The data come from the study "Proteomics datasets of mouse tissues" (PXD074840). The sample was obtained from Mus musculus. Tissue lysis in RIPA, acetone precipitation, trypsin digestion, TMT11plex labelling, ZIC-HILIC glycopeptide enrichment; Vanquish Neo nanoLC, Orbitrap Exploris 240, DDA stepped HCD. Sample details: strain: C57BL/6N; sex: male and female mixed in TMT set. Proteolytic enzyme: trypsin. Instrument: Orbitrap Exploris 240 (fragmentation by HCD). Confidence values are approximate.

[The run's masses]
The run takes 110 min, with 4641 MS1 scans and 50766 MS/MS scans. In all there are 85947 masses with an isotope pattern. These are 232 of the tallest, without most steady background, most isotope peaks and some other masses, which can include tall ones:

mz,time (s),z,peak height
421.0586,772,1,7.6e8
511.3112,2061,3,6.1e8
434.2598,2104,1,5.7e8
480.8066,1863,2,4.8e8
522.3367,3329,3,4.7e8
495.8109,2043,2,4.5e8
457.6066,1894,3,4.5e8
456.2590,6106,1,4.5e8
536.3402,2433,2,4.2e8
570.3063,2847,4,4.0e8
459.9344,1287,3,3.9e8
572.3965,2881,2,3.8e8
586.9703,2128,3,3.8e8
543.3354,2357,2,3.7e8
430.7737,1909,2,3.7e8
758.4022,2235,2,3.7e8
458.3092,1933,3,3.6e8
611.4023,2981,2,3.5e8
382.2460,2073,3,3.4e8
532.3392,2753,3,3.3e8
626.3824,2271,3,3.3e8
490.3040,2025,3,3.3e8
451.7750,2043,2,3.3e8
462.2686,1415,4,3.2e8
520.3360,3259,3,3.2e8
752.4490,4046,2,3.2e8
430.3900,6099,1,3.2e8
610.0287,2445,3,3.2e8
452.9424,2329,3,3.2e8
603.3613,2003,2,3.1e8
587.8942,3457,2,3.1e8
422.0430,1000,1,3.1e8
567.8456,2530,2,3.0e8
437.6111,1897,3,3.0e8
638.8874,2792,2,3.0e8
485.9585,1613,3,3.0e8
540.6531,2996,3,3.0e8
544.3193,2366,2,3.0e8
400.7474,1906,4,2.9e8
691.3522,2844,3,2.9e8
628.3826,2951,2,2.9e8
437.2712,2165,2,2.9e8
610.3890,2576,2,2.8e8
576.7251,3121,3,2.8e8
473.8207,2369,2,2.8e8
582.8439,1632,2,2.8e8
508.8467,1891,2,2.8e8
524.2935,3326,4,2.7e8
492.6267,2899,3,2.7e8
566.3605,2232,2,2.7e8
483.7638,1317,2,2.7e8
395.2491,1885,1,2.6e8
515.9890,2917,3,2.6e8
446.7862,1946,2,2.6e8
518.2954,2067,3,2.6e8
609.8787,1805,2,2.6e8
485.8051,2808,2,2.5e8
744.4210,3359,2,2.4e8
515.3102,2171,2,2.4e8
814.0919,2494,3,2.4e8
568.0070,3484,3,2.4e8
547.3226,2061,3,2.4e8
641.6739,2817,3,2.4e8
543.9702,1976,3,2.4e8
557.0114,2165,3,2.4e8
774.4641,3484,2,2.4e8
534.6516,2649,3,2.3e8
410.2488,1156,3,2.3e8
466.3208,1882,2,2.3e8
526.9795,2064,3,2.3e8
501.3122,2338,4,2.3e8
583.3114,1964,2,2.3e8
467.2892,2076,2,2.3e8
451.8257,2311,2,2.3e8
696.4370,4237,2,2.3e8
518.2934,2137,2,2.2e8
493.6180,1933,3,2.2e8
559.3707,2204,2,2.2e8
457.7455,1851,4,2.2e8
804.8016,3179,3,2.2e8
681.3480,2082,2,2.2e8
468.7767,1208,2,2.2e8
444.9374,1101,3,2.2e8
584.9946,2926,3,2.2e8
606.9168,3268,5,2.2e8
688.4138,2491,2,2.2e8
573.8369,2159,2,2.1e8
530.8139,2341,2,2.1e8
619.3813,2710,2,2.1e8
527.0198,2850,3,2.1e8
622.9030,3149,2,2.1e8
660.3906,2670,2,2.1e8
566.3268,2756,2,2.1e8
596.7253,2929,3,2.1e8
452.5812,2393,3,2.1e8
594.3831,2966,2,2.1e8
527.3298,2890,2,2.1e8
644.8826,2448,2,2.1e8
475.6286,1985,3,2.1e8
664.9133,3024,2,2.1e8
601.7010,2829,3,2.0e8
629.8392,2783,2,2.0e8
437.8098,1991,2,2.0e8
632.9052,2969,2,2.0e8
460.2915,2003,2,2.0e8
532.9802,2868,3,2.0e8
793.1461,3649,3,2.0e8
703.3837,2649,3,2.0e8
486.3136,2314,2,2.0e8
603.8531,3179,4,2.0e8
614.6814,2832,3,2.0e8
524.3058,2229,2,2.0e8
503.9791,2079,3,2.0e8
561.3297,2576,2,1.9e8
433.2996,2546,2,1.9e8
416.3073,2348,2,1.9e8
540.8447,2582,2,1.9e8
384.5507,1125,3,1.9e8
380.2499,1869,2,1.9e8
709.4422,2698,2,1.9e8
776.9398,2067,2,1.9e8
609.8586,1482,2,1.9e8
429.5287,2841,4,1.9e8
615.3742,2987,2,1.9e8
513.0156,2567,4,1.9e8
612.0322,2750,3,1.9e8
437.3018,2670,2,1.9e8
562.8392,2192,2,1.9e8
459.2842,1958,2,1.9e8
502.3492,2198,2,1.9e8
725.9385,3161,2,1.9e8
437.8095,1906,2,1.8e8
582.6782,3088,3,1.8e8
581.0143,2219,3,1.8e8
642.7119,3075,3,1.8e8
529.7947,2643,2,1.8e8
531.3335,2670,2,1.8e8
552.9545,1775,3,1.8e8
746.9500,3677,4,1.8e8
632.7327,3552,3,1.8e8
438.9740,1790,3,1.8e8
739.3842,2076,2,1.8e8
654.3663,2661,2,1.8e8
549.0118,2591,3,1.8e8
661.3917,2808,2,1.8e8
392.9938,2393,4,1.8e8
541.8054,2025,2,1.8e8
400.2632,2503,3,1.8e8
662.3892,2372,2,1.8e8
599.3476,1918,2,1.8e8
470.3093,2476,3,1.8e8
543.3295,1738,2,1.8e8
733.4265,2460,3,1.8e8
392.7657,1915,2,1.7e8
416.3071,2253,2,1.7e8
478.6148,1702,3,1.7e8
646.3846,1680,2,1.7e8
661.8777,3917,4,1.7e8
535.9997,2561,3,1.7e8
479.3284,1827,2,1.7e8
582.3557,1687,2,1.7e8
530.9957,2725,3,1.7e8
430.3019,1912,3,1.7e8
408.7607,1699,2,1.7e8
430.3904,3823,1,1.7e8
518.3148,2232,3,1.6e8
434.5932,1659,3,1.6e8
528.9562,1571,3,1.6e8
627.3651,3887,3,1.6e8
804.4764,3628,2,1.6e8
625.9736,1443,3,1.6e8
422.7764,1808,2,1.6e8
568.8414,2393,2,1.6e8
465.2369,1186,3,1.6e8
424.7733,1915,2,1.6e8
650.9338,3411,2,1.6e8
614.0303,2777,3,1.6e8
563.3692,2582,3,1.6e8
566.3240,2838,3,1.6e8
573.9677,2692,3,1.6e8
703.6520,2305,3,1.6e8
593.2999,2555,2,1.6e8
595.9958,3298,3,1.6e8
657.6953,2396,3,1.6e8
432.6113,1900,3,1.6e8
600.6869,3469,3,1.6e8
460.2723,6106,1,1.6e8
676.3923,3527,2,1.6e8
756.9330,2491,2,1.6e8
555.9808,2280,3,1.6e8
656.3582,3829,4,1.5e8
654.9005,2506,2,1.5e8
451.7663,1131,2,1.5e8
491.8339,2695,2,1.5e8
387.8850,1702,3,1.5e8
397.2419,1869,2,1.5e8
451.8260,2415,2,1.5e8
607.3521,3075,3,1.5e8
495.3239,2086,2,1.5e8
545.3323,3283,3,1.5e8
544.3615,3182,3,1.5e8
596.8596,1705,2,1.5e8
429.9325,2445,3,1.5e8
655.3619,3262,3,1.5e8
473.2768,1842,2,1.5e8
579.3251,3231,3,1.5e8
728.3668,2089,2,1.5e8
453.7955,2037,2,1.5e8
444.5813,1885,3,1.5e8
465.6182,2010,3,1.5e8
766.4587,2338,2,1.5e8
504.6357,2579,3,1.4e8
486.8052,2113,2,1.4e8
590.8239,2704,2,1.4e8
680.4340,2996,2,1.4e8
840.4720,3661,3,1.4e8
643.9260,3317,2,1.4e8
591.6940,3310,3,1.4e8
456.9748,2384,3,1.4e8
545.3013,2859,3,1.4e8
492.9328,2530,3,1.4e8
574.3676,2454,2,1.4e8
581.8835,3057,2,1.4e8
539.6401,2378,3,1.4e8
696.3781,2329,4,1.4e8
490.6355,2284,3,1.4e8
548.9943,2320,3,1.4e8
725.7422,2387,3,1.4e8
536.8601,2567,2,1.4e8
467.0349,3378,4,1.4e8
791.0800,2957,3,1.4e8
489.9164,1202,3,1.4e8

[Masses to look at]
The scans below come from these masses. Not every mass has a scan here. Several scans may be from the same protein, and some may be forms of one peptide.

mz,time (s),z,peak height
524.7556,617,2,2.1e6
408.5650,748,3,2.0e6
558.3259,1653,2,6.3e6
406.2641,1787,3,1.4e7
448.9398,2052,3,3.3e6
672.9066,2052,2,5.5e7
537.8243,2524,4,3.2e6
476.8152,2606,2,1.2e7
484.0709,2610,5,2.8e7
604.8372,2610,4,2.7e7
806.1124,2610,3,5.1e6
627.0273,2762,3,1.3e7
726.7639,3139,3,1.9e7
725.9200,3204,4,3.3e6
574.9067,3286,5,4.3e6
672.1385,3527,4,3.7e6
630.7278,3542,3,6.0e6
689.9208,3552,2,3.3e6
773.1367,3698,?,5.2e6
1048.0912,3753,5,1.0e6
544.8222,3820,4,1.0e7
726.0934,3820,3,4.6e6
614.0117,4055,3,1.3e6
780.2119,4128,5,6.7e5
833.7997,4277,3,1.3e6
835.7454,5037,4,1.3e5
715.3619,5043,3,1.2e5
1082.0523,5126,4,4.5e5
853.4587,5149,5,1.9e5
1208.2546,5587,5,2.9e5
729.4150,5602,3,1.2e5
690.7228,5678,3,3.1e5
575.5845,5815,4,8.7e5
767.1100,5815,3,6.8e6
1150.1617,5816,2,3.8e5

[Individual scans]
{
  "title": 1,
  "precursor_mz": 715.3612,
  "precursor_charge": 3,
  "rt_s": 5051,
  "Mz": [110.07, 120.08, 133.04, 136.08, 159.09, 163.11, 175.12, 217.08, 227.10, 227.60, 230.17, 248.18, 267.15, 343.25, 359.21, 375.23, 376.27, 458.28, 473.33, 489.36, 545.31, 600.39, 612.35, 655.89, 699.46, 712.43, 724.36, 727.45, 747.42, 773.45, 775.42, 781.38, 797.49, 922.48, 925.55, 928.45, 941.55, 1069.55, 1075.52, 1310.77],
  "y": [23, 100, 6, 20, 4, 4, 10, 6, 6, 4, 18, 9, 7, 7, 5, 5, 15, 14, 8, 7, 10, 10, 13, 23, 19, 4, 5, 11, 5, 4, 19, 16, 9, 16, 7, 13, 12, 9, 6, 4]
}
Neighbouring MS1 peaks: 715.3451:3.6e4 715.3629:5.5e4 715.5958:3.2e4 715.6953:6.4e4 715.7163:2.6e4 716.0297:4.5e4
First choice: [+229.1629]-EVPGYFFFFGGYELSR
How sure: high
Lower-ranked matches: none found
Protein: Mitochondrial ornithine transporter 1 (Slc25a15, Q9WVD5)
Assignments: immonium F at 120.08 | immonium Y at 136.08 | y1 at 175.12 | whole tag at 230.17 | b1 at 359.21 | y3 at 375.23 | b2 at 458.28 | b4 at 612.35 | y6 at 724.36 | a5 at 747.42 | b5 at 775.42 | y7 at 781.38 | b6 at 922.48 | y8 at 928.45 | b7 at 1069.55 | y9 at 1075.52

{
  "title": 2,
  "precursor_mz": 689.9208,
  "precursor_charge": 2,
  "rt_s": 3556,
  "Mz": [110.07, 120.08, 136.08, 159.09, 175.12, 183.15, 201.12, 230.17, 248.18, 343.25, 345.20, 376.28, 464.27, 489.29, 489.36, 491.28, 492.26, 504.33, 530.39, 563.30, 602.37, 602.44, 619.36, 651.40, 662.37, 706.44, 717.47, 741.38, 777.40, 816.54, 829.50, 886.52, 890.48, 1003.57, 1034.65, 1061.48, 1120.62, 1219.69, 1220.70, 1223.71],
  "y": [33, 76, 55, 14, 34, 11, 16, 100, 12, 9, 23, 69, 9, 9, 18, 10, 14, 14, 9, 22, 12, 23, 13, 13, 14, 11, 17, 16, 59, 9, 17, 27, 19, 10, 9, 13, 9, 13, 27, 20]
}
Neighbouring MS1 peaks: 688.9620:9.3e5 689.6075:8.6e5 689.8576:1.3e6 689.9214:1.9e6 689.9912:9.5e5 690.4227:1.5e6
First choice: [+229.1629]-DFAVDIIK[+229.1629]
How sure: high
Lower-ranked matches: none found
Protein: Inorganic pyrophosphatase (Ppa1, Q9D819)
Assignments: immonium F at 120.08 | whole tag at 230.17 | b1 at 345.20 | y1 at 376.28 | a2 at 464.27 | y2 at 489.36 | b2 at 492.26 | b3 at 563.30 | y3 at 602.44 | b4 at 662.37 | y4 at 717.47 | b5 at 777.40 | y5 at 816.54 | b6 at 890.48 | b7 at 1003.57 | y7 at 1034.65

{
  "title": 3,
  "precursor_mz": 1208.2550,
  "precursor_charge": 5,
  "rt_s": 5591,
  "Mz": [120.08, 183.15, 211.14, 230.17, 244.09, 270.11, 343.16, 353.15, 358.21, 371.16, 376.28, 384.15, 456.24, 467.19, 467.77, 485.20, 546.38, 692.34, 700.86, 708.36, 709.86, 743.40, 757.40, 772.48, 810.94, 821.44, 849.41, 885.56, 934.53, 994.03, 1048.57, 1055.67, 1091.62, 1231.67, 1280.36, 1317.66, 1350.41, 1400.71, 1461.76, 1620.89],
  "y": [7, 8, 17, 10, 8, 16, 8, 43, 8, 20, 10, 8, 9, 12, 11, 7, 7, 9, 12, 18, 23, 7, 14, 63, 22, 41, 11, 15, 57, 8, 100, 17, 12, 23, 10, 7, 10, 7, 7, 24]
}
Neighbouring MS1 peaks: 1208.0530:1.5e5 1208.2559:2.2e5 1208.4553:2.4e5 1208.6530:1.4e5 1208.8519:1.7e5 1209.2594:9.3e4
First choice: no confident match

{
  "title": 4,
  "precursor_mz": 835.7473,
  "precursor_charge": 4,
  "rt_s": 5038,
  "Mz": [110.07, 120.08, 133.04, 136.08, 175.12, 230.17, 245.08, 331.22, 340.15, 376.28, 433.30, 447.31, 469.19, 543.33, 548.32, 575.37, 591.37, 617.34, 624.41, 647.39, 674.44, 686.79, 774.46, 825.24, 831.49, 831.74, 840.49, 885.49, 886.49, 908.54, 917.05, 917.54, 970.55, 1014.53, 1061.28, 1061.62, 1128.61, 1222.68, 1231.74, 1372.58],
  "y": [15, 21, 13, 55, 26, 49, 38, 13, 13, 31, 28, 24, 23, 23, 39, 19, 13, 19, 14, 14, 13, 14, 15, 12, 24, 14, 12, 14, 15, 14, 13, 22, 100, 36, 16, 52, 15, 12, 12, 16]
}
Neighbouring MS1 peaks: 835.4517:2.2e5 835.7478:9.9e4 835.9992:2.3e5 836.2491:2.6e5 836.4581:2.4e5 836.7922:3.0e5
First choice: [+229.1629]-TFLSIVK[+229.1629]NEGITALYSGLK[+229.1629]PTMIR
How sure: fairly high
Lower-ranked matches: none found
Protein: Mitochondrial ornithine transporter 1 (Slc25a15, Q9WVD5)
Assignments: immonium F at 120.08 | immonium Y at 136.08 | y1 at 175.12 | whole tag at 230.17 | b1 at 331.22 | b3 at 591.37 | y5 at 617.34 | b7^2 at 624.41 | b10^2 at 774.46 | precursor-NH3^4 at 831.49 | precursor-NH3^4 iso1 at 831.74 | y13^2 at 840.49 | b19^3 at 908.54 | b13^2 at 917.05 | b13^2 iso1 at 917.54 | y9 at 1231.74
Probably co-isolated: [+229.1629]-EAILNDEIYC[+57.0215]PPETAVLLASYAVQAK[+229.1629] (4+), giving y1 at 376.28 | y2 at 447.31 | b3 at 543.33 | y3 at 575.37 | y4 at 674.44 | b6 at 885.49 | b7 at 1014.53

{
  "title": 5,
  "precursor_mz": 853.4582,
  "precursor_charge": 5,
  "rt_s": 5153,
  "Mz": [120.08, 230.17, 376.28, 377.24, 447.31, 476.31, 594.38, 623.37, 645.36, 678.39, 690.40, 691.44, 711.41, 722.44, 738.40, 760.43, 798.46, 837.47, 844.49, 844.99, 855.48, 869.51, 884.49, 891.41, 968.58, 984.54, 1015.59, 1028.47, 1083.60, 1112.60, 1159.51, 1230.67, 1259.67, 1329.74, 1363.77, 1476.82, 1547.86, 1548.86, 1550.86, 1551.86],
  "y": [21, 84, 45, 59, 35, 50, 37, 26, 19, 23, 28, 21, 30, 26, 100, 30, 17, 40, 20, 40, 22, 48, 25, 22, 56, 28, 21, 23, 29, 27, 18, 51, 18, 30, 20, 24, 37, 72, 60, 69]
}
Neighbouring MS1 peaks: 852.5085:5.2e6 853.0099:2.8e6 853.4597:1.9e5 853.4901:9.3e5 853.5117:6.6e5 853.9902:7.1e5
First choice: [+229.1629]-FVADSK[+229.1629]DK[+229.1629]EPEVVFIGDSLVQLMHQC[+57.0215]EIWR
How sure: fairly high
Lower-ranked matches: none found
Protein: Platelet-activating factor acetylhydrolase IB subunit alpha1 (Pafah1b3, Q61205)
Assignments: immonium F at 120.08 | whole tag at 230.17 | b1 at 377.24 | b2 at 476.31 | b11^3 at 645.36 | b12^3 at 678.39 | b13^3 at 711.41 | b14^3 at 760.43 | b17^3 at 855.48 | b18^3 at 884.49 | y6 at 891.41 | y7 at 1028.47 | y8 at 1159.51

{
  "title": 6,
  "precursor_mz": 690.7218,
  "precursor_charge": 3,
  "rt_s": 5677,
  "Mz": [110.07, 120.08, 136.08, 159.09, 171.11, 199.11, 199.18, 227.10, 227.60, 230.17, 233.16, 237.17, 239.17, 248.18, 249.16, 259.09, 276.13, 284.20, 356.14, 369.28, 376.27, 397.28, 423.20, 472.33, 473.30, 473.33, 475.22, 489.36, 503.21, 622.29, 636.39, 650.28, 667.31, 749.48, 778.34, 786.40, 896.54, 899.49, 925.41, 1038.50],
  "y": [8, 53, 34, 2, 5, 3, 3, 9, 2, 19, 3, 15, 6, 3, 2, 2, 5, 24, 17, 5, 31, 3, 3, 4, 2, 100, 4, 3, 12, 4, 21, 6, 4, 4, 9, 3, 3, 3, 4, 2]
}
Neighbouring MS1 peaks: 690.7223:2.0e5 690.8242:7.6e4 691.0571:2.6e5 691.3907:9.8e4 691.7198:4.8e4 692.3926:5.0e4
First choice: LGLIPEEFFQFLYPK[+229.1629]
How sure: high
Lower-ranked matches: none found
Protein: ATP synthase peripheral stalk subunit b, mitochondrial (Atp5pb, Q9CQQ7)
Assignments: immonium F at 120.08 | immonium Y at 136.08 | b2 at 171.11 | int(PE-CO) at 199.11 | int(PE) at 227.10 | whole tag at 230.17 | y2^2 at 237.17 | int(EE) at 259.09 | int(FQ) at 276.13 | b3 at 284.20 | int(PEE) at 356.14 | a4 at 369.28 | y1 at 376.27 | b4 at 397.28 | int(FFQ) at 423.20 | y2 at 473.33 | int(PEEF) at 503.21 | y3 at 636.39 | int(PEEFF) at 650.28 | y4 at 749.48 | int(PEEFFQ) at 778.34 | y5 at 896.54 | b8 at 899.49

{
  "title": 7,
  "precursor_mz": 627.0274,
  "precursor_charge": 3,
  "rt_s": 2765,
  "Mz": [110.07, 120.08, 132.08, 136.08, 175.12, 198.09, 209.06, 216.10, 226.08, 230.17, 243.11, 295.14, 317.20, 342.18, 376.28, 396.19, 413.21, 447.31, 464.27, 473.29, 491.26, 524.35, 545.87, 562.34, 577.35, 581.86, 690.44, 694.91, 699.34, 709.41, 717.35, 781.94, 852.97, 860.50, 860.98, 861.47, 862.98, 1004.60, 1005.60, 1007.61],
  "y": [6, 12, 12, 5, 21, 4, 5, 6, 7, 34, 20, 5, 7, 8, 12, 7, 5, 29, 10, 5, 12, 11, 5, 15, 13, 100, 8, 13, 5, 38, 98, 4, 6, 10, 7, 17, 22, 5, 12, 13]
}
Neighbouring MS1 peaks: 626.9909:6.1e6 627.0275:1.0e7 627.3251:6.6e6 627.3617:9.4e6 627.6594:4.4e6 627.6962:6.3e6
First choice: [+229.1629]-SFLLK[+229.1629]DPETSQR
How sure: high
Lower-ranked matches: none found
Protein: Serine hydroxymethyltransferase, mitochondrial (Shmt2, Q9CZN7)
Assignments: immonium F at 120.08 | y1 at 175.12 | int(SQ-H2O) at 198.09 | int(SQ) at 216.10 | whole tag at 230.17 | b1 at 317.20 | b2 at 464.27 | int(K[+229.1629]D) at 473.29 | y4 at 491.26 | b5^2 at 524.35 | b3 at 577.35 | b6^2 at 581.86 | b4 at 690.44 | b8^2 at 694.91 | y6-H2O at 699.34 | y6 at 717.35 | y11^2 at 781.94

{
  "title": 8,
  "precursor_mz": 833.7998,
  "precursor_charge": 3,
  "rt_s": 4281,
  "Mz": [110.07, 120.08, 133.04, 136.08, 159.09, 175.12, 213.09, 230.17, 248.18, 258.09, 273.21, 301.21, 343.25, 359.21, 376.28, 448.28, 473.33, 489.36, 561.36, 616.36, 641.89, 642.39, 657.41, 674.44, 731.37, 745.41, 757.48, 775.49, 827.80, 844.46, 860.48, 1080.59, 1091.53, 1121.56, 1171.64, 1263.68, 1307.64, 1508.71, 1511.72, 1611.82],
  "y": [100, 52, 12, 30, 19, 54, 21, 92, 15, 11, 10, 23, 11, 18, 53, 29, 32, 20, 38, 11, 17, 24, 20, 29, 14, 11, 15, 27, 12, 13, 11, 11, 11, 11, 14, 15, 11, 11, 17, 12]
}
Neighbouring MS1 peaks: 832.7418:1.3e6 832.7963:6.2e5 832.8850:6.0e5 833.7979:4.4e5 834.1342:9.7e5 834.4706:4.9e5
First choice: [+229.1629]-AFIITINSFGTELSK[+229.1629]EDR
How sure: fairly high
Lower-ranked matches: none found
Protein: V-type proton ATPase subunit d 1 (Atp6v0d1, P51863)
Assignments: immonium F at 120.08 | y1 at 175.12 | whole tag at 230.17 | a1 at 273.21 | b1 at 301.21 | b2 at 448.28 | b3 at 561.36 | b4 at 674.44 | b5-H2O at 757.48 | b5 at 775.49 | precursor-H2O^3 at 827.80 | y9 at 1263.68 | y12 at 1611.82

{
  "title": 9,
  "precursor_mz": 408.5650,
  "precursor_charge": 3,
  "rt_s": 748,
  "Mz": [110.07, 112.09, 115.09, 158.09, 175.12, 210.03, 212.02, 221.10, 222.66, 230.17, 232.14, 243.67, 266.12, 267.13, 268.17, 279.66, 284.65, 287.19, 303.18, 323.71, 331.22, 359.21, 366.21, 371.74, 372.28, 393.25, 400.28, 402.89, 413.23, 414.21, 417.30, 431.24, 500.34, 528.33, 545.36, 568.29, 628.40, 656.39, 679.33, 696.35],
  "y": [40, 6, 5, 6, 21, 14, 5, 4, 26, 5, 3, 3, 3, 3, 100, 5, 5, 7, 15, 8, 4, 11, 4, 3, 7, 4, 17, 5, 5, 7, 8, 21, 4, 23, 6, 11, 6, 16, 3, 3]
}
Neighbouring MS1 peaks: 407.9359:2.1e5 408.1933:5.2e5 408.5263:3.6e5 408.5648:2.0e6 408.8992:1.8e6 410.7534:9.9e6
First choice: [+229.1629]-GLQQHQAGR
How sure: high
Lower-ranked matches: none found
Protein: Mitochondrial inner membrane protein Mpv17 (Mpv17, P19258)
Assignments: immonium H at 110.07 | immonium R-NH3 at 112.09 | y1-NH3 at 158.09 | y1 at 175.12 | whole tag at 230.17 | y2 at 232.14 | int(QH) at 266.12 | y5^2 at 284.65 | b1 at 287.19 | y3 at 303.18 | a2 at 372.28 | b2 at 400.28 | precursor-NH3^3 at 402.89 | y4-H2O at 413.23 | y4-NH3 at 414.21 | y4 at 431.24 | a3 at 500.34 | b3 at 528.33 | y5 at 568.29 | a4 at 628.40 | b4 at 656.39 | y6-NH3 at 679.33 | y6 at 696.35

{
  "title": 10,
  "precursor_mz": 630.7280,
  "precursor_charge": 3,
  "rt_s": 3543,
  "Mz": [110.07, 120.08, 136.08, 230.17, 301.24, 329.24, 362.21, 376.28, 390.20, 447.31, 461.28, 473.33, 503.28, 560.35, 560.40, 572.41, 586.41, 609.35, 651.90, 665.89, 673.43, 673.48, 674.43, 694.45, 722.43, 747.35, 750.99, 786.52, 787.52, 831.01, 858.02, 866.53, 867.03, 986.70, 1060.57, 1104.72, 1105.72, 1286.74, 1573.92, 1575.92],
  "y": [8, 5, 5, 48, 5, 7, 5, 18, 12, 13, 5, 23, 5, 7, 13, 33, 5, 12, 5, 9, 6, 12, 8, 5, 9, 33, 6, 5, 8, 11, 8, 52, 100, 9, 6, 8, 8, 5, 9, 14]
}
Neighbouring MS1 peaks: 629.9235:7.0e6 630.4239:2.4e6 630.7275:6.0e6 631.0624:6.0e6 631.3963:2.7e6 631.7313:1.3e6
First choice: [+229.1629]-C[+57.0215]IEDLK[+229.1629]LLAK[+229.1629]
How sure: high
Lower-ranked matches: none found
Protein: ATP synthase peripheral stalk subunit b, mitochondrial (Atp5pb, Q9CQQ7)
Assignments: whole tag at 230.17 | a1 at 362.21 | y1 at 376.28 | b1 at 390.20 | y2 at 447.31 | b2 at 503.28 | y3 at 560.40 | y6^2 at 572.41 | b6^2 at 609.35 | b7^2 at 665.89 | y4 at 673.48 | y8^2 at 694.45 | b8^2 at 722.43 | b4 at 747.35 | y9^2 at 750.99

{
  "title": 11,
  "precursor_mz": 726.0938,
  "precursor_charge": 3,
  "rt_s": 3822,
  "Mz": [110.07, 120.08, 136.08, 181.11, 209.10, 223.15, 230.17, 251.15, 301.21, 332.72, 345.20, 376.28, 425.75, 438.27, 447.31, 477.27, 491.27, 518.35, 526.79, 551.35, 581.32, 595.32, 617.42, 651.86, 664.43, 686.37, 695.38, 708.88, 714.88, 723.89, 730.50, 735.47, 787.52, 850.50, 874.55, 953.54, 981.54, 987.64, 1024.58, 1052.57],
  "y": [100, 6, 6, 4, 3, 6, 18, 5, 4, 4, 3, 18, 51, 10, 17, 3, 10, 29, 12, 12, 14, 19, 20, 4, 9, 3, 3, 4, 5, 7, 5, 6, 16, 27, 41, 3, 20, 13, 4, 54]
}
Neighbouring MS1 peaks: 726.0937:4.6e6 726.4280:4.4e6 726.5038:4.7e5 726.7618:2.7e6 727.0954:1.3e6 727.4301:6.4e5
First choice: [+229.1629]-AHLLADMAHISGLVAAK[+229.1629]
How sure: high
Lower-ranked matches: none found
Protein: Serine hydroxymethyltransferase, mitochondrial (Shmt2, Q9CZN7)
Assignments: immonium H at 110.07 | int(AH-CO) at 181.11 | int(AH) at 209.10 | int(HL-CO) at 223.15 | whole tag at 230.17 | int(HL) at 251.15 | b1 at 301.21 | b4^2 at 332.72 | y1 at 376.28 | b6^2 at 425.75 | b2 at 438.27 | y2 at 447.31 | b7^2 at 491.27 | y3 at 518.35 | b8^2 at 526.79 | b3 at 551.35 | b9^2 at 595.32 | y4 at 617.42 | b10^2 at 651.86 | b4 at 664.43 | b11-H2O^2 at 686.37 | b11^2 at 695.38 | b12-H2O^2 at 714.88 | b12^2 at 723.89 | y5 at 730.50 | b5 at 735.47 | y6 at 787.52 | b6 at 850.50 | y7 at 874.55 | a7 at 953.54 | b7 at 981.54 | y8 at 987.64 | a8 at 1024.58 | b8 at 1052.57

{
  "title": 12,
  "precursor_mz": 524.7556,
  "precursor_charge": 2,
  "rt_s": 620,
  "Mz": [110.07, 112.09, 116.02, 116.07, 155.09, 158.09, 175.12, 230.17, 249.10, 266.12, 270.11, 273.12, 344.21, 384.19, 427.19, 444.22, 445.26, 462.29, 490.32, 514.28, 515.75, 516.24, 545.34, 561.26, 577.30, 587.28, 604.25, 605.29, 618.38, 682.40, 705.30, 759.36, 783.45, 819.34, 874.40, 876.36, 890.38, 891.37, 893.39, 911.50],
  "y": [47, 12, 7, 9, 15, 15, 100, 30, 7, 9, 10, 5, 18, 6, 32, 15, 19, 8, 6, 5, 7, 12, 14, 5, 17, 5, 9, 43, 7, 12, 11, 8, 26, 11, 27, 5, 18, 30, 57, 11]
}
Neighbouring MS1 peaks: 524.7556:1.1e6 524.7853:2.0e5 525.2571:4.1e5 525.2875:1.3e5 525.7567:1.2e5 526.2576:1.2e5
First choice: [+229.1629]-NTC[+57.0215]PGDR
How sure: high
Lower-ranked matches: none found
Protein: Serine hydroxymethyltransferase, mitochondrial (Shmt2, Q9CZN7)
Assignments: immonium R-NH3 at 112.09 | y1-NH3 at 158.09 | y1 at 175.12 | whole tag at 230.17 | int(PGD) at 270.11 | y2-NH3 at 273.12 | b1 at 344.21 | y4-NH3 at 427.19 | y4 at 444.22 | b2 at 445.26 | precursor-H2O^2 at 515.75 | precursor-NH3^2 at 516.24 | a3 at 577.30 | b3-H2O at 587.28 | y5 at 604.25 | b3 at 605.29 | y6 at 705.30 | b5 at 759.36 | b6 at 874.40

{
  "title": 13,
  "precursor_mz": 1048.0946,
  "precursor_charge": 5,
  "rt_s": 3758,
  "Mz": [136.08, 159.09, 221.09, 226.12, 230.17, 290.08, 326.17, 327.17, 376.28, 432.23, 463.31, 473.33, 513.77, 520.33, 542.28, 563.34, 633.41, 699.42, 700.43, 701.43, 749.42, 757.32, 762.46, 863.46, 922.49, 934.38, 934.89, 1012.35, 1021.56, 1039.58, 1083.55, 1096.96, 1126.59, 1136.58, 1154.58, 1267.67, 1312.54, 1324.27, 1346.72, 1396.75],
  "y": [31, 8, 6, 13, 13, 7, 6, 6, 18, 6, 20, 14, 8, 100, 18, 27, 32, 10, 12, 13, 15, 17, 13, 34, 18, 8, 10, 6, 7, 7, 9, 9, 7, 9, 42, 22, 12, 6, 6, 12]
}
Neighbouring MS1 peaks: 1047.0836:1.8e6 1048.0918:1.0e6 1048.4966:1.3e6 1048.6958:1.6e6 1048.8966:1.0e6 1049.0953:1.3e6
First choice: [+229.1629]-GYIWNYGAIPQTWEDPGHSDK[+229.1629]HTGC[+57.0215]C[+57.0215]GDNDPIDVC[+57.0215]EIGSK[+229.1629]
How sure: fairly high
Lower-ranked matches: none found
Protein: Inorganic pyrophosphatase (Ppa1, Q9D819)
Assignments: immonium Y at 136.08 | immonium W at 159.09 | int(YG) at 221.09 | int(PQ) at 226.12 | whole tag at 230.17 | int(C[+57.0215]E) at 290.08 | int(DPI) at 326.17 | int(PQT) at 327.17 | y1 at 376.28 | y2 at 463.31 | y3 at 520.33 | b3 at 563.34 | y4 at 633.41 | b4 at 749.42 | int(PQTWED) at 757.32 | y5 at 762.46 | b5 at 863.46 | y6 at 922.49 | y7 at 1021.56 | b7 at 1083.55 | a8 at 1126.59 | y8 at 1136.58 | b8 at 1154.58 | b9 at 1267.67 | y10 at 1346.72

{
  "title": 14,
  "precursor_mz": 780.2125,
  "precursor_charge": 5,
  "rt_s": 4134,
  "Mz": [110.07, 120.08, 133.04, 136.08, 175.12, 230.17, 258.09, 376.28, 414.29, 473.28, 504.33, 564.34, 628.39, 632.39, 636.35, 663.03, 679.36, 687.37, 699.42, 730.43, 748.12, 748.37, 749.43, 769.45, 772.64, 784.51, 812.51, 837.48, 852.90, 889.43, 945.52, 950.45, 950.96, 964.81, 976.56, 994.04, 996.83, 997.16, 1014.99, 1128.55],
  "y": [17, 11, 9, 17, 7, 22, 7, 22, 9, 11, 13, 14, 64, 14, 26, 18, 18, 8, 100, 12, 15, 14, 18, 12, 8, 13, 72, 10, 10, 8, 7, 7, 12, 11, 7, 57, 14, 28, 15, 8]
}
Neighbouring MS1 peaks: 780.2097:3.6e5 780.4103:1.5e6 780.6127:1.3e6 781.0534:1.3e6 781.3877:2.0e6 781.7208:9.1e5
First choice: [+229.1629]-AIVDALPPPC[+57.0215]ESAC[+57.0215]SLPTDVDK[+229.1629]WFHQQK[+229.1629]
How sure: fairly high
Lower-ranked matches: none found
Protein: Inorganic pyrophosphatase (Ppa1, Q9D819)
Assignments: immonium H at 110.07 | immonium F at 120.08 | immonium C(cam) at 133.04 | whole tag at 230.17 | int(PC[+57.0215]) at 258.09 | y1 at 376.28 | b2 at 414.29 | y2 at 504.33 | b4 at 628.39 | y3 at 632.39 | y12^3 at 663.03 | b5 at 699.42 | y7^2 at 730.43 | y4 at 769.45 | a6 at 784.51 | b6 at 812.51 | y9^2 at 837.48 | y11^2 at 945.52 | y12^2 at 994.04 | y21^3 at 996.83 | y21^3 iso1 at 997.16

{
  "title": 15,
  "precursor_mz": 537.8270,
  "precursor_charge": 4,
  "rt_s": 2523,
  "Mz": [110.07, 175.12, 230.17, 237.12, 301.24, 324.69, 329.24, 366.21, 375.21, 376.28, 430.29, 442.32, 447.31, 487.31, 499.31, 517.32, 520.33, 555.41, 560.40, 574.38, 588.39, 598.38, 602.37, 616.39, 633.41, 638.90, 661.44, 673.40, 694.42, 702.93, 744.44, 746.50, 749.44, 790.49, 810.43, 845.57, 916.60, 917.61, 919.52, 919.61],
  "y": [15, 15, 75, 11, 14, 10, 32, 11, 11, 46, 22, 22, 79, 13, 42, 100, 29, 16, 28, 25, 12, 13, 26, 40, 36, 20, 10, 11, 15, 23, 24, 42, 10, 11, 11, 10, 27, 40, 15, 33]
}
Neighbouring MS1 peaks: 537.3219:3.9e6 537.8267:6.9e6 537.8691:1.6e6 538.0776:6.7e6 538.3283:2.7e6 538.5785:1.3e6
First choice: [+229.1629]-SISVQQEK[+229.1629]ETIAK[+229.1629]
How sure: high
Lower-ranked matches: none found
Protein: ATP synthase peripheral stalk subunit b, mitochondrial (Atp5pb, Q9CQQ7)
Assignments: whole tag at 230.17 | y1 at 376.28 | b2 at 430.29 | y2 at 447.31 | int(EK[+229.1629]) at 487.31 | b3-H2O at 499.31 | b3 at 517.32 | y3 at 560.40 | y6^2 at 574.38 | a4 at 588.39 | b4-H2O at 598.38 | b4 at 616.39 | y7^2 at 638.90 | y4 at 661.44 | y8-NH3^2 at 694.42 | y8^2 at 702.93 | b5 at 744.44 | y5 at 790.49

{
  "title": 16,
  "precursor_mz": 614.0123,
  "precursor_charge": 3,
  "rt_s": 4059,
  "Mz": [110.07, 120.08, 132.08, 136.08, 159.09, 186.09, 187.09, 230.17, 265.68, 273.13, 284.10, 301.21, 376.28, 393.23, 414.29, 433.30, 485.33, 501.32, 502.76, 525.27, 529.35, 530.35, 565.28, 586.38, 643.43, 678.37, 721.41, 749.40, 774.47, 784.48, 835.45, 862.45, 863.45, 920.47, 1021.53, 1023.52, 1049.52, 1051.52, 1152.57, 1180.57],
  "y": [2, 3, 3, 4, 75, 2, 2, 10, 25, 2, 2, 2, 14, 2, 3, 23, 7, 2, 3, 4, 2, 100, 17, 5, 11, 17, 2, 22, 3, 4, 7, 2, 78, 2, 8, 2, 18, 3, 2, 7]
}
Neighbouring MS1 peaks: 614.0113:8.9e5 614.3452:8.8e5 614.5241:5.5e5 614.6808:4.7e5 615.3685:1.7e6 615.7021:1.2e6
First choice: none found

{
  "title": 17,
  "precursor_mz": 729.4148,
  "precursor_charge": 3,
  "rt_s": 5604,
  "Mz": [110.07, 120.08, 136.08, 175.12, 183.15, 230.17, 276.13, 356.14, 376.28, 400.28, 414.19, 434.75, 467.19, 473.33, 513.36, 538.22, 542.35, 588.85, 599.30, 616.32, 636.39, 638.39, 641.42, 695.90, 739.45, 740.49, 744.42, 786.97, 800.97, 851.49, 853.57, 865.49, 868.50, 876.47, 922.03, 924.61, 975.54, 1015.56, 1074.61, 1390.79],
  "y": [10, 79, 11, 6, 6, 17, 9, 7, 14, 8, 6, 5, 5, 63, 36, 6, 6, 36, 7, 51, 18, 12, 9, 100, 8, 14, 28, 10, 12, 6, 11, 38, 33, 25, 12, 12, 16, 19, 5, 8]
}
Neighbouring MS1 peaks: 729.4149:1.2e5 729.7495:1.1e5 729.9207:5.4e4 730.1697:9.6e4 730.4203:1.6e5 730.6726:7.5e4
Against scan 6, the neutral mass is about 116.08 Da heavier. The peaks in common include that scan's y1, y2 and y3. Moved by the same mass: scan 6's b3 to 400.28 (b2 here), b4 to 513.36 (b3 here), b8 to 1015.56 (b7 here).
First choice: [+229.1629]-GLIPEEFFQFLYPK[+229.1629]
How sure: high
Lower-ranked matches: none found
Protein: ATP synthase peripheral stalk subunit b, mitochondrial (Atp5pb, Q9CQQ7)
Assignments: immonium F at 120.08 | immonium Y at 136.08 | whole tag at 230.17 | int(PEE) at 356.14 | y1 at 376.28 | b2 at 400.28 | y2 at 473.33 | b3 at 513.36 | y3 at 636.39 | b5 at 739.45 | b6 at 868.50 | b7 at 1015.56

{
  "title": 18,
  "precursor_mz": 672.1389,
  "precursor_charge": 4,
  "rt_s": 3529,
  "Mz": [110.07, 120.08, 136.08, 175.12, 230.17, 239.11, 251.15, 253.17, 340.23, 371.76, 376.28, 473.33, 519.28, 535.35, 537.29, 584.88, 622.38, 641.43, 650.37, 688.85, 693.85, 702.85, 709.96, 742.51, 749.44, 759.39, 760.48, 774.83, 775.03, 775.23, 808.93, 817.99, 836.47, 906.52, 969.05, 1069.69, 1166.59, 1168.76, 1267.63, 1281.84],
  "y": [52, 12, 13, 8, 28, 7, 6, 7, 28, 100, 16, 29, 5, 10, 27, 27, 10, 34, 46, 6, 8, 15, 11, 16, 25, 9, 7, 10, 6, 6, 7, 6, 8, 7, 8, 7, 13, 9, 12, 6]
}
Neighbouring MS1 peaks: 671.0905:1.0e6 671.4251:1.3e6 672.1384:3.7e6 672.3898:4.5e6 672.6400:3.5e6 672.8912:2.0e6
First choice: [+229.1629]-GYSLVSGGTDTHLVLVDLRPK[+229.1629]
How sure: high
Lower-ranked matches: none found
Protein: Serine hydroxymethyltransferase, mitochondrial (Shmt2, Q9CZN7)
Assignments: immonium H at 110.07 | immonium Y at 136.08 | whole tag at 230.17 | int(TH) at 239.11 | int(HL) at 251.15 | y4^2 at 371.76 | y1 at 376.28 | y2 at 473.33 | b3-H2O at 519.28 | y7^2 at 535.35 | b3 at 537.29 | y8^2 at 584.88 | a4 at 622.38 | y9^2 at 641.43 | b4 at 650.37 | b12-H2O^2 at 693.85 | b12^2 at 702.85 | y10^2 at 709.96 | y4 at 742.51 | b5 at 749.44 | b13^2 at 759.39 | y11^2 at 760.48 | b14^2 at 808.93 | y12^2 at 817.99 | b6 at 836.47 | y16^2 at 969.05 | y7 at 1069.69 | b10 at 1166.59 | y8 at 1168.76 | b11 at 1267.63 | y9 at 1281.84

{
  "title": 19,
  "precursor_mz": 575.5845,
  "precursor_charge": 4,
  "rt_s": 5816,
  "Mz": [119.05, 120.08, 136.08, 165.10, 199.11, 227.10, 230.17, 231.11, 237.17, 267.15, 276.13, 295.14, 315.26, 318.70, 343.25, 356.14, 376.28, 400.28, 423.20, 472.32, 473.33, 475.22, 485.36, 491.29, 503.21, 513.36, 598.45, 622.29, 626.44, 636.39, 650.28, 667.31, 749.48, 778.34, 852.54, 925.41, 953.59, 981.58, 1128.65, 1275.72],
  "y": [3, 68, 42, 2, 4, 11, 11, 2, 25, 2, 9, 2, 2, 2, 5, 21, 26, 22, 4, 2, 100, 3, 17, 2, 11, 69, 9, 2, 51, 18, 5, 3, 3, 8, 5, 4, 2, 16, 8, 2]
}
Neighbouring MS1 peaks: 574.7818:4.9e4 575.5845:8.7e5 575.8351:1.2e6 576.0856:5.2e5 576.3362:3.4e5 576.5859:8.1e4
Relative to scan 6, this peptide measures about 229.17 Da heavier. Recurring here: scan 6's y1, y2, y2^2, y3 and y4. Moved by the same mass: scan 6's b2 to 400.28, b3 to 513.36, b4 to 626.44, b8 to 1128.65.
First choice: [+229.1629]-LGLIPEEFFQFLYPK[+229.1629]
How sure: high
Lower-ranked matches: none found
Protein: ATP synthase peripheral stalk subunit b, mitochondrial (Atp5pb, Q9CQQ7)
Assignments: immonium F at 120.08 | immonium Y at 136.08 | int(PE-CO) at 199.11 | int(PE) at 227.10 | whole tag at 230.17 | y2^2 at 237.17 | int(FF-CO) at 267.15 | int(FQ) at 276.13 | int(FF) at 295.14 | a1 at 315.26 | y3^2 at 318.70 | b1 at 343.25 | int(PEE) at 356.14 | y1 at 376.28 | b2 at 400.28 | int(FFQ) at 423.20 | y2 at 473.33 | a3 at 485.36 | int(PEEF) at 503.21 | b3 at 513.36 | a4 at 598.45 | b4 at 626.44 | y3 at 636.39 | int(PEEFF) at 650.28 | y4 at 749.48 | int(PEEFFQ) at 778.34 | b6 at 852.54 | a7 at 953.59 | b7 at 981.58 | b8 at 1128.65 | b9 at 1275.72

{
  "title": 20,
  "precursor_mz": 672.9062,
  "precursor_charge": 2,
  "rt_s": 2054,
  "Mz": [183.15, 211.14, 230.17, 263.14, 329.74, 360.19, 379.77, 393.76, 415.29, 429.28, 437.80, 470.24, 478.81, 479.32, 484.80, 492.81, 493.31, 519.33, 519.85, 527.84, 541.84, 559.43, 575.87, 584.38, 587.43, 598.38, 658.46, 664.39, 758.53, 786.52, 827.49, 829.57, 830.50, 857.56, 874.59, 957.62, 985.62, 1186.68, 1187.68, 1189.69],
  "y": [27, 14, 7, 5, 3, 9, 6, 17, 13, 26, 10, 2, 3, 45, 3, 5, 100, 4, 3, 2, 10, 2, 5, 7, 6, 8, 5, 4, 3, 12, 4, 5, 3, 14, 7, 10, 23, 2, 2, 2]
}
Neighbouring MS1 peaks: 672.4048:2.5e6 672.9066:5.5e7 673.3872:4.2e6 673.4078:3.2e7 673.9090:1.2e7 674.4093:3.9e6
First choice: [+229.1629]-K[+229.1629]AQAQPIM
How sure: high
Lower-ranked matches: none found
Protein: ATP synthase peripheral stalk subunit b, mitochondrial (Atp5pb, Q9CQQ7)
Assignments: int(PI-CO) at 183.15 | int(PI) at 211.14 | whole tag at 230.17 | y2 at 263.14 | y3 at 360.19 | b4^2 at 429.28 | y4-H2O at 470.24 | b5-NH3^2 at 484.80 | b5^2 at 493.31 | b6^2 at 541.84 | a1 at 559.43 | b1 at 587.43 | b7^2 at 598.38 | b2 at 658.46 | precursor-NH3^2 at 664.39 | a3 at 758.53 | b3 at 786.52 | a4 at 829.57 | b4 at 857.56 | a5 at 957.62 | b5 at 985.62

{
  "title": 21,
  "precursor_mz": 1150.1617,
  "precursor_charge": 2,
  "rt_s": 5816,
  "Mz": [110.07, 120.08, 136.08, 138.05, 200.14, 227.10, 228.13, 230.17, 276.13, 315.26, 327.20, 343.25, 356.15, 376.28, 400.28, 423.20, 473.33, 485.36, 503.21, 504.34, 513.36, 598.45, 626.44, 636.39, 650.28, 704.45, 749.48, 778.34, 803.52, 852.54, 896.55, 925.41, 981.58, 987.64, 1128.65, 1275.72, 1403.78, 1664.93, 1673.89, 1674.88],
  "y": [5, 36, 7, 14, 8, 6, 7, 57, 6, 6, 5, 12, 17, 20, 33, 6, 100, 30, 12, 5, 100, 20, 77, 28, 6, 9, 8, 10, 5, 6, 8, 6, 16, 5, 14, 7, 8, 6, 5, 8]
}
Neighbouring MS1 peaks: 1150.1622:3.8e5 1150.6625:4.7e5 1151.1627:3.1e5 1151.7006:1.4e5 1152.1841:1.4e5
The same neutral mass as scan 19, at another charge and at about the same time. Shared peaks include scan 19's b6, b7, b8, b9, y1, y2, y3 and y4.
First choice: [+229.1629]-LGLIPEEFFQFLYPK[+229.1629]
How sure: high
Lower-ranked matches: none found
Protein: ATP synthase peripheral stalk subunit b, mitochondrial (Atp5pb, Q9CQQ7)
Assignments: immonium F at 120.08 | immonium Y at 136.08 | int(PE) at 227.10 | whole tag at 230.17 | int(FQ) at 276.13 | a1 at 315.26 | b1 at 343.25 | int(PEE) at 356.15 | y1 at 376.28 | b2 at 400.28 | int(FFQ) at 423.20 | y2 at 473.33 | a3 at 485.36 | int(PEEF) at 503.21 | b3 at 513.36 | a4 at 598.45 | b4 at 626.44 | y3 at 636.39 | int(PEEFF) at 650.28 | y4 at 749.48 | int(PEEFFQ) at 778.34 | b6 at 852.54 | y5 at 896.55 | b7 at 981.58 | b8 at 1128.65 | b9 at 1275.72 | b10 at 1403.78 | y11 at 1673.89 | y11 iso1 at 1674.88

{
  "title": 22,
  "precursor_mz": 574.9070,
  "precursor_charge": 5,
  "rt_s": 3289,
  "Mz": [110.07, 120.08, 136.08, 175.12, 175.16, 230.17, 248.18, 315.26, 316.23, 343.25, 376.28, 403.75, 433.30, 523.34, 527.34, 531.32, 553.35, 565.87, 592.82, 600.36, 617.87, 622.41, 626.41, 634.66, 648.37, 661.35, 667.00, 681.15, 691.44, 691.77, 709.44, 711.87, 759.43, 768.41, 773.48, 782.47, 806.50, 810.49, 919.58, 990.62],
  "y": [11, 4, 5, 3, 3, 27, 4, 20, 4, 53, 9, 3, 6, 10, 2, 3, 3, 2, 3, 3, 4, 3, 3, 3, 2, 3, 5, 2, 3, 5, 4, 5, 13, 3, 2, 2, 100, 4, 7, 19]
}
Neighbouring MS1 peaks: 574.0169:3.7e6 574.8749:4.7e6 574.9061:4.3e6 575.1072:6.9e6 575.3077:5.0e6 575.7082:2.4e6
First choice: [+229.1629]-IMGLDLPDGGHLTHGYMSDVK[+229.1629]R
How sure: high
Lower-ranked matches: none found
Protein: Serine hydroxymethyltransferase, mitochondrial (Shmt2, Q9CZN7)
Assignments: immonium H at 110.07 | immonium Y at 136.08 | y1 at 175.12 | whole tag at 230.17 | a1 at 315.26 | y3^2 at 316.23 | b1 at 343.25 | b3 at 531.32 | y8^2 at 592.82 | y15^3 at 634.66 | y9^2 at 661.35 | y16^3 at 667.00 | y10^2 at 711.87 | b5 at 759.43 | y11^2 at 768.41

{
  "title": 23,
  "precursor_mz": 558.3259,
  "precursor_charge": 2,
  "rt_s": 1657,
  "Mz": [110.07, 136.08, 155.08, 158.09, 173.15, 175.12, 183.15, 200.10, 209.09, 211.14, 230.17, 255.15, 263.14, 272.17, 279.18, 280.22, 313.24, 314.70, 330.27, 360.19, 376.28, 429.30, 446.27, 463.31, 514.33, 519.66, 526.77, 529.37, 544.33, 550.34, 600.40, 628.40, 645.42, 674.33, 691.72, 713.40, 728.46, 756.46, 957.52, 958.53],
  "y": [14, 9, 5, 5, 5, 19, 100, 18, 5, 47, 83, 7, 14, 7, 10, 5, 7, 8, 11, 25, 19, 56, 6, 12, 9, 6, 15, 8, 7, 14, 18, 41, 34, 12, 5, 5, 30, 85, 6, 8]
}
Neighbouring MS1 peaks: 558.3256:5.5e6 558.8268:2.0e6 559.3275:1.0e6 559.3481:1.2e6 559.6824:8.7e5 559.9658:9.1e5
First choice: K[+229.1629]AQAQPIM
How sure: low
Lower-ranked matches: none found
Protein: ATP synthase peripheral stalk subunit b, mitochondrial (Atp5pb, Q9CQQ7), if the peptide is right
Assignments: whole tag at 230.17 | y2 at 263.14 | b4^2 at 314.70 | a1 at 330.27 | y3 at 360.19 | b2 at 429.30 | a3 at 529.37 | a4 at 600.40 | b4 at 628.40 | a5 at 728.46 | b5 at 756.46

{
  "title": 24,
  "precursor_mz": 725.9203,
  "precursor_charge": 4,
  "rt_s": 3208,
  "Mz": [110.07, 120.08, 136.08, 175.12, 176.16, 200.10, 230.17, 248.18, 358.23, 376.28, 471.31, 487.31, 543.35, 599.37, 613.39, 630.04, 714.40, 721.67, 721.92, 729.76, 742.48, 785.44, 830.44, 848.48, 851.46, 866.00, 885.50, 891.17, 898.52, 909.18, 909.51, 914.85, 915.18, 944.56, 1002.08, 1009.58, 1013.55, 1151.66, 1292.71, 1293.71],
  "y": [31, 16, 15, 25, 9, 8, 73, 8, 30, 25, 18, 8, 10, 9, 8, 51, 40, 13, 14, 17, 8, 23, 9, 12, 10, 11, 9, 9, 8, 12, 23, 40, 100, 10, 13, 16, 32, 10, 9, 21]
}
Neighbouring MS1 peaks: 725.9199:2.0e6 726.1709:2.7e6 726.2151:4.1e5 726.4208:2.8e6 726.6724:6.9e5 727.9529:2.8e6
First choice: [+229.1629]-QIQDAIDMEK[+229.1629]AQQALVQK[+229.1629]R
How sure: high
Lower-ranked matches: none found
Protein: ATP synthase peripheral stalk subunit b, mitochondrial (Atp5pb, Q9CQQ7)
Assignments: y1 at 175.12 | int(AQ) at 200.10 | whole tag at 230.17 | b1 at 358.23 | b2 at 471.31 | int(EK[+229.1629]) at 487.31 | y10^3 at 543.35 | b3 at 599.37 | y12^3 at 630.04 | b4 at 714.40 | precursor-NH3^4 at 721.67 | precursor-NH3^4 iso1 at 721.92 | y15^3 at 729.76 | y4-NH3 at 742.48 | b5 at 785.44 | y18^3 at 848.48 | b11^2 at 851.46 | b6 at 898.52 | y12^2 at 944.56 | y13^2 at 1002.08 | b7 at 1013.55 | y16^2 at 1151.66

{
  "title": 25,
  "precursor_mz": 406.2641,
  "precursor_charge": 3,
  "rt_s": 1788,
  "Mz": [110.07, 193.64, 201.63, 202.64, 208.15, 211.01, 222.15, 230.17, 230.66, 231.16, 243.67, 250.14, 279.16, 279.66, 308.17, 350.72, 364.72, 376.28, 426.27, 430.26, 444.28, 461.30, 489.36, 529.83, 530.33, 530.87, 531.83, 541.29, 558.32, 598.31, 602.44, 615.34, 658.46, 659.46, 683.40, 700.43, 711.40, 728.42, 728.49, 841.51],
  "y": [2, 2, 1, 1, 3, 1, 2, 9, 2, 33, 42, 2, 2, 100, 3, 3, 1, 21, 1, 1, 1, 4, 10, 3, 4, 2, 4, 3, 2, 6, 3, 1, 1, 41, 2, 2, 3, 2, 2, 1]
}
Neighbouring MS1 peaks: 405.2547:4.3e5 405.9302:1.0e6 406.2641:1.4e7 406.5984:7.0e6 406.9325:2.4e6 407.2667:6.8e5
First choice: [+229.1629]-RGN[+0.9840]GLIK[+229.1629]
How sure: high
Lower-ranked matches: none found
Protein: Small ribosomal subunit protein uS9 (Rps16, P14131)
Assignments: b1^2 at 193.64 | b2^2 at 222.15 | whole tag at 230.17 | b3^2 at 279.66 | b4^2 at 308.17 | b5^2 at 364.72 | y1 at 376.28 | b2-NH3 at 426.27 | y2 at 489.36 | a3 at 530.33 | b3-NH3 at 541.29 | b3 at 558.32 | b4-NH3 at 598.31 | y3 at 602.44 | b4 at 615.34 | y4 at 659.46 | a5 at 700.43 | b5-NH3 at 711.40 | b5 at 728.42 | b6 at 841.51

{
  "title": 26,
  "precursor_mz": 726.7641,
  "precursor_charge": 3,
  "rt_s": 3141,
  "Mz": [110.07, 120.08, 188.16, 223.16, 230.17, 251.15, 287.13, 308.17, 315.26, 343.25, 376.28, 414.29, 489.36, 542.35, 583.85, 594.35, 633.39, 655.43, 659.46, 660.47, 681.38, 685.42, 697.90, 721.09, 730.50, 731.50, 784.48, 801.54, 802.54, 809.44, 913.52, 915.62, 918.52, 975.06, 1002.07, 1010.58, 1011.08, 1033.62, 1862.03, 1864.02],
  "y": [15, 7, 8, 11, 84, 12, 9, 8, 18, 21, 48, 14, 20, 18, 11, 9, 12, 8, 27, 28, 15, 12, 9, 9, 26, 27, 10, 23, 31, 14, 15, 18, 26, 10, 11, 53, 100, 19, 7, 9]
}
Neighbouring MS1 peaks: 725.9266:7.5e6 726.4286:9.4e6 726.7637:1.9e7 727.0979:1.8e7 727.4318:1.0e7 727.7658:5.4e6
First choice: [+229.1629]-IAQLEEVK[+229.1629]QSSMK[+229.1629]
How sure: high
Lower-ranked matches: none found
Protein: ATP synthase peripheral stalk subunit b, mitochondrial (Atp5pb, Q9CQQ7)
Assignments: whole tag at 230.17 | a1 at 315.26 | b1 at 343.25 | y1 at 376.28 | b2 at 414.29 | b3 at 542.35 | y6^2 at 583.85 | y3 at 594.35 | y7^2 at 633.39 | b4 at 655.43 | y4 at 681.38 | b8^2 at 685.42 | y8^2 at 697.90 | precursor-NH3^3 at 721.09 | b5 at 784.48 | y5 at 809.44 | b6 at 913.52 | y12^2 at 918.52

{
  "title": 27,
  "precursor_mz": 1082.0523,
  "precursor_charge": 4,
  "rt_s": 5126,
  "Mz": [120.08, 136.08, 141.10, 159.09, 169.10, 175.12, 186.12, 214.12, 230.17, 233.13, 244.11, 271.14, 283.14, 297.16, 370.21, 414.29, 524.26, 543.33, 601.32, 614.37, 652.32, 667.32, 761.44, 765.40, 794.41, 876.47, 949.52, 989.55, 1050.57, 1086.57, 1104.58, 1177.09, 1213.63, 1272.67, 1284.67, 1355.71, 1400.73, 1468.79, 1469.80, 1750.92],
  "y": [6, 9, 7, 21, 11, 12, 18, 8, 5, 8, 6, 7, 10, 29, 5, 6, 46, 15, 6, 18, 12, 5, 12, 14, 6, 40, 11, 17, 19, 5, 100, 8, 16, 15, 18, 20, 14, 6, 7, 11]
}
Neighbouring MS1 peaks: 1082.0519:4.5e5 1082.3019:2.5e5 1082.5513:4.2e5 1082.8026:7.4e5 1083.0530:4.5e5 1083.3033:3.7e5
First choice: [+229.1629]-ALEAFDLDPAQWGVNVQPYSGSPANLAAYTALLQPHDR
How sure: high
Lower-ranked matches: none found
Protein: Serine hydroxymethyltransferase, mitochondrial (Shmt2, Q9CZN7)
Assignments: immonium F at 120.08 | immonium Y at 136.08 | int(PA-CO) at 141.10 | immonium W at 159.09 | int(PA) at 169.10 | y1 at 175.12 | int(VN-CO) at 186.12 | int(VN) at 214.12 | whole tag at 230.17 | int(WG) at 244.11 | int(GVN) at 271.14 | int(PAN) at 283.14 | int(PAQ) at 297.16 | int(GVNV) at 370.21 | b2 at 414.29 | y4 at 524.26 | b3 at 543.33 | b4 at 614.37 | y5 at 652.32 | b5 at 761.44 | y6 at 765.40 | b6 at 876.47 | y8 at 949.52 | b7 at 989.55 | y9 at 1050.57 | b8-H2O at 1086.57 | b8 at 1104.58 | y22-NH3^2 at 1177.09 | y10 at 1213.63 | b10 at 1272.67 | y11 at 1284.67 | y12 at 1355.71 | b11 at 1400.73 | y13 at 1468.79 | y13 iso1 at 1469.80 | y16 at 1750.92

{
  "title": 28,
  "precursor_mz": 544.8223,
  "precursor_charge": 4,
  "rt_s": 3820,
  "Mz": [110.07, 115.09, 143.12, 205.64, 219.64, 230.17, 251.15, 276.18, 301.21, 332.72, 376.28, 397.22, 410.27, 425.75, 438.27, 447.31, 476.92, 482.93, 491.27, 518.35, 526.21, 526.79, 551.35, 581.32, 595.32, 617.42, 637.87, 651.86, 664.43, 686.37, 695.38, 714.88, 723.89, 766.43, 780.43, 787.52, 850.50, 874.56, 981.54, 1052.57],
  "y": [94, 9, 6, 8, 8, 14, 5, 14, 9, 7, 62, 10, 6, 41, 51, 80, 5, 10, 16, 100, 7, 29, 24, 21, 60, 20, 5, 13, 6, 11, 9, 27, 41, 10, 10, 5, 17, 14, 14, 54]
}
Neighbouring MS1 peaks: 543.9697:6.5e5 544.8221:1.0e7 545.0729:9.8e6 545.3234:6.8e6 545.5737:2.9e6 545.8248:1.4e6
Same neutral mass as scan 11, in a different charge state and at about the same time. Shared peaks include scan 11's b11^2, b12^2, y1, y2, y3, y4, y6 and y7.
First choice: [+229.1629]-AHLLADMAHISGLVAAK[+229.1629]
How sure: high
Lower-ranked matches: none found
Protein: Serine hydroxymethyltransferase, mitochondrial (Shmt2, Q9CZN7)
Assignments: immonium H at 110.07 | b2^2 at 219.64 | whole tag at 230.17 | int(HL) at 251.15 | b3^2 at 276.18 | b1 at 301.21 | b4^2 at 332.72 | y1 at 376.28 | b9^3 at 397.22 | a2 at 410.27 | b6^2 at 425.75 | b2 at 438.27 | y2 at 447.31 | b12^3 at 482.93 | b7^2 at 491.27 | y3 at 518.35 | b8^2 at 526.79 | b3 at 551.35 | b9^2 at 595.32 | y4 at 617.42 | b10^2 at 651.86 | b4 at 664.43 | b11-H2O^2 at 686.37 | b11^2 at 695.38 | b12-H2O^2 at 714.88 | b12^2 at 723.89 | b13^2 at 780.43 | y6 at 787.52 | b6 at 850.50 | y7 at 874.56 | b7 at 981.54 | b8 at 1052.57

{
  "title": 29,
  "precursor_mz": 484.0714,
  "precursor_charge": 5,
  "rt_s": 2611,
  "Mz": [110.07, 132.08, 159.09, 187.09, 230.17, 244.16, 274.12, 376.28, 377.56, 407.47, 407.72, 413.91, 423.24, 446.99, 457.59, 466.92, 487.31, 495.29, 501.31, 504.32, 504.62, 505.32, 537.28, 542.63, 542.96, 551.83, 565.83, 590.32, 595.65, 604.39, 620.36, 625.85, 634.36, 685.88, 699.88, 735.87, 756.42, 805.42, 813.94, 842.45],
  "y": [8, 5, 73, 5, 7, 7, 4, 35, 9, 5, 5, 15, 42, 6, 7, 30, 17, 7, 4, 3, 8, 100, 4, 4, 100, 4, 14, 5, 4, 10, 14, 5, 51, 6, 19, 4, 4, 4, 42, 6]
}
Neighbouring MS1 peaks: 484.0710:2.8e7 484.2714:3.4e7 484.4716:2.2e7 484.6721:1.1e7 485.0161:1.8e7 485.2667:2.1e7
First choice: [+229.1629]-RK[+229.1629]EEEHMIDWVEK[+229.1629]
How sure: high
Lower-ranked matches: none found
Protein: ATP synthase peripheral stalk subunit b, mitochondrial (Atp5pb, Q9CQQ7)
Assignments: immonium H at 110.07 | immonium W at 159.09 | whole tag at 230.17 | y2-H2O^2 at 244.16 | y1 at 376.28 | b5^3 at 377.56 | b6^3 at 423.24 | b7^3 at 466.92 | y2-H2O at 487.31 | b4^2 at 501.31 | b8^3 at 504.62 | y2 at 505.32 | b9^3 at 542.96 | b5^2 at 565.83 | y3 at 604.39 | b6-NH3^2 at 625.85 | b6^2 at 634.36 | b7^2 at 699.88 | b8^2 at 756.42 | b9-NH3^2 at 805.42 | b9^2 at 813.94

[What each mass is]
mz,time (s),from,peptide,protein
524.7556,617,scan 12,[+229.1629]-NTC[+57.0215]PGDR,Shmt2
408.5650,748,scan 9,[+229.1629]-GLQQHQAGR,Mpv17
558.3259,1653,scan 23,K[+229.1629]AQAQPIM (only a guess),"Atp5pb, if the peptide is right"
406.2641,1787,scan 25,[+229.1629]-RGN[+0.9840]GLIK[+229.1629],Rps16
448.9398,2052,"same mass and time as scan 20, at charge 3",[+229.1629]-K[+229.1629]AQAQPIM,Atp5pb
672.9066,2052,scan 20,[+229.1629]-K[+229.1629]AQAQPIM,Atp5pb
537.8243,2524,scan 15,[+229.1629]-SISVQQEK[+229.1629]ETIAK[+229.1629],Atp5pb
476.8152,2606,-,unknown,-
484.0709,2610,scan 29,[+229.1629]-RK[+229.1629]EEEHMIDWVEK[+229.1629],Atp5pb
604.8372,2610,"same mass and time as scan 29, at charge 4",[+229.1629]-RK[+229.1629]EEEHMIDWVEK[+229.1629],Atp5pb
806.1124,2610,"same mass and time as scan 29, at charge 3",[+229.1629]-RK[+229.1629]EEEHMIDWVEK[+229.1629],Atp5pb
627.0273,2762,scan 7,[+229.1629]-SFLLK[+229.1629]DPETSQR,Shmt2
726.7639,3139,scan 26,[+229.1629]-IAQLEEVK[+229.1629]QSSMK[+229.1629],Atp5pb
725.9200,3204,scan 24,[+229.1629]-QIQDAIDMEK[+229.1629]AQQALVQK[+229.1629]R,Atp5pb
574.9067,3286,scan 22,[+229.1629]-IMGLDLPDGGHLTHGYMSDVK[+229.1629]R,Shmt2
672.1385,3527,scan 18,[+229.1629]-GYSLVSGGTDTHLVLVDLRPK[+229.1629],Shmt2
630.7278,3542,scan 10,[+229.1629]-C[+57.0215]IEDLK[+229.1629]LLAK[+229.1629],Atp5pb
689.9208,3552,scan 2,[+229.1629]-DFAVDIIK[+229.1629],Ppa1
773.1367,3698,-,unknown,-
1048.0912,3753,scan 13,[+229.1629]-GYIWNYGAIPQTWEDPGHSDK[+229.1629]HTGC[+57.0215]C[+57.0215]GDNDPIDVC[+57.0215]EIGSK[+229.1629],Ppa1
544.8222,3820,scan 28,[+229.1629]-AHLLADMAHISGLVAAK[+229.1629],Shmt2
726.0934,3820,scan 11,[+229.1629]-AHLLADMAHISGLVAAK[+229.1629],Shmt2
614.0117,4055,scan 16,unknown,-
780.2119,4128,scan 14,[+229.1629]-AIVDALPPPC[+57.0215]ESAC[+57.0215]SLPTDVDK[+229.1629]WFHQQK[+229.1629],Ppa1
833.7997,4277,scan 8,[+229.1629]-AFIITINSFGTELSK[+229.1629]EDR,Atp6v0d1
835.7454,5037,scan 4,[+229.1629]-TFLSIVK[+229.1629]NEGITALYSGLK[+229.1629]PTMIR,Slc25a15
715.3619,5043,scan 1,[+229.1629]-EVPGYFFFFGGYELSR,Slc25a15
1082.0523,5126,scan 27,[+229.1629]-ALEAFDLDPAQWGVNVQPYSGSPANLAAYTALLQPHDR,Shmt2
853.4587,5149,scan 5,[+229.1629]-FVADSK[+229.1629]DK[+229.1629]EPEVVFIGDSLVQLMHQC[+57.0215]EIWR,Pafah1b3
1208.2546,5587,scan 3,unknown,-
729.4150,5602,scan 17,[+229.1629]-GLIPEEFFQFLYPK[+229.1629],Atp5pb
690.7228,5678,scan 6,LGLIPEEFFQFLYPK[+229.1629],Atp5pb
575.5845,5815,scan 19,[+229.1629]-LGLIPEEFFQFLYPK[+229.1629],Atp5pb
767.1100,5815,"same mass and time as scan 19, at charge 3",[+229.1629]-LGLIPEEFFQFLYPK[+229.1629],Atp5pb
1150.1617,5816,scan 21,[+229.1629]-LGLIPEEFFQFLYPK[+229.1629],Atp5pb

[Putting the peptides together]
- Scans 1 and 4: 2 peptides of Mitochondrial ornithine transporter 1 (Slc25a15, Q9WVD5). These scans cover residues 180-195 and 252-275 of its 301 residues.
- Scans 2, 13 and 14: 3 peptides of Inorganic pyrophosphatase (Ppa1, Q9D819). These scans cover residues 89-128, 214-221 and 261-288 of its 289 residues.
- Scans 6, 10, 15, 17, 19, 20, 21, 24, 26 and 29: 8 peptides of ATP synthase peripheral stalk subunit b, mitochondrial (Atp5pb, Q9CQQ7). These scans cover residues 56-70, 132-163, 209-221 and 226-256 of its 256 residues. Scan 23 may belong here too.
- Scans 7, 11, 12, 18, 22, 27 and 28: 6 peptides of Serine hydroxymethyltransferase, mitochondrial (Shmt2, Q9CZN7). These scans cover residues 123-182, 246-262, 369-389, 410-416 and 470-481 of its 504 residues.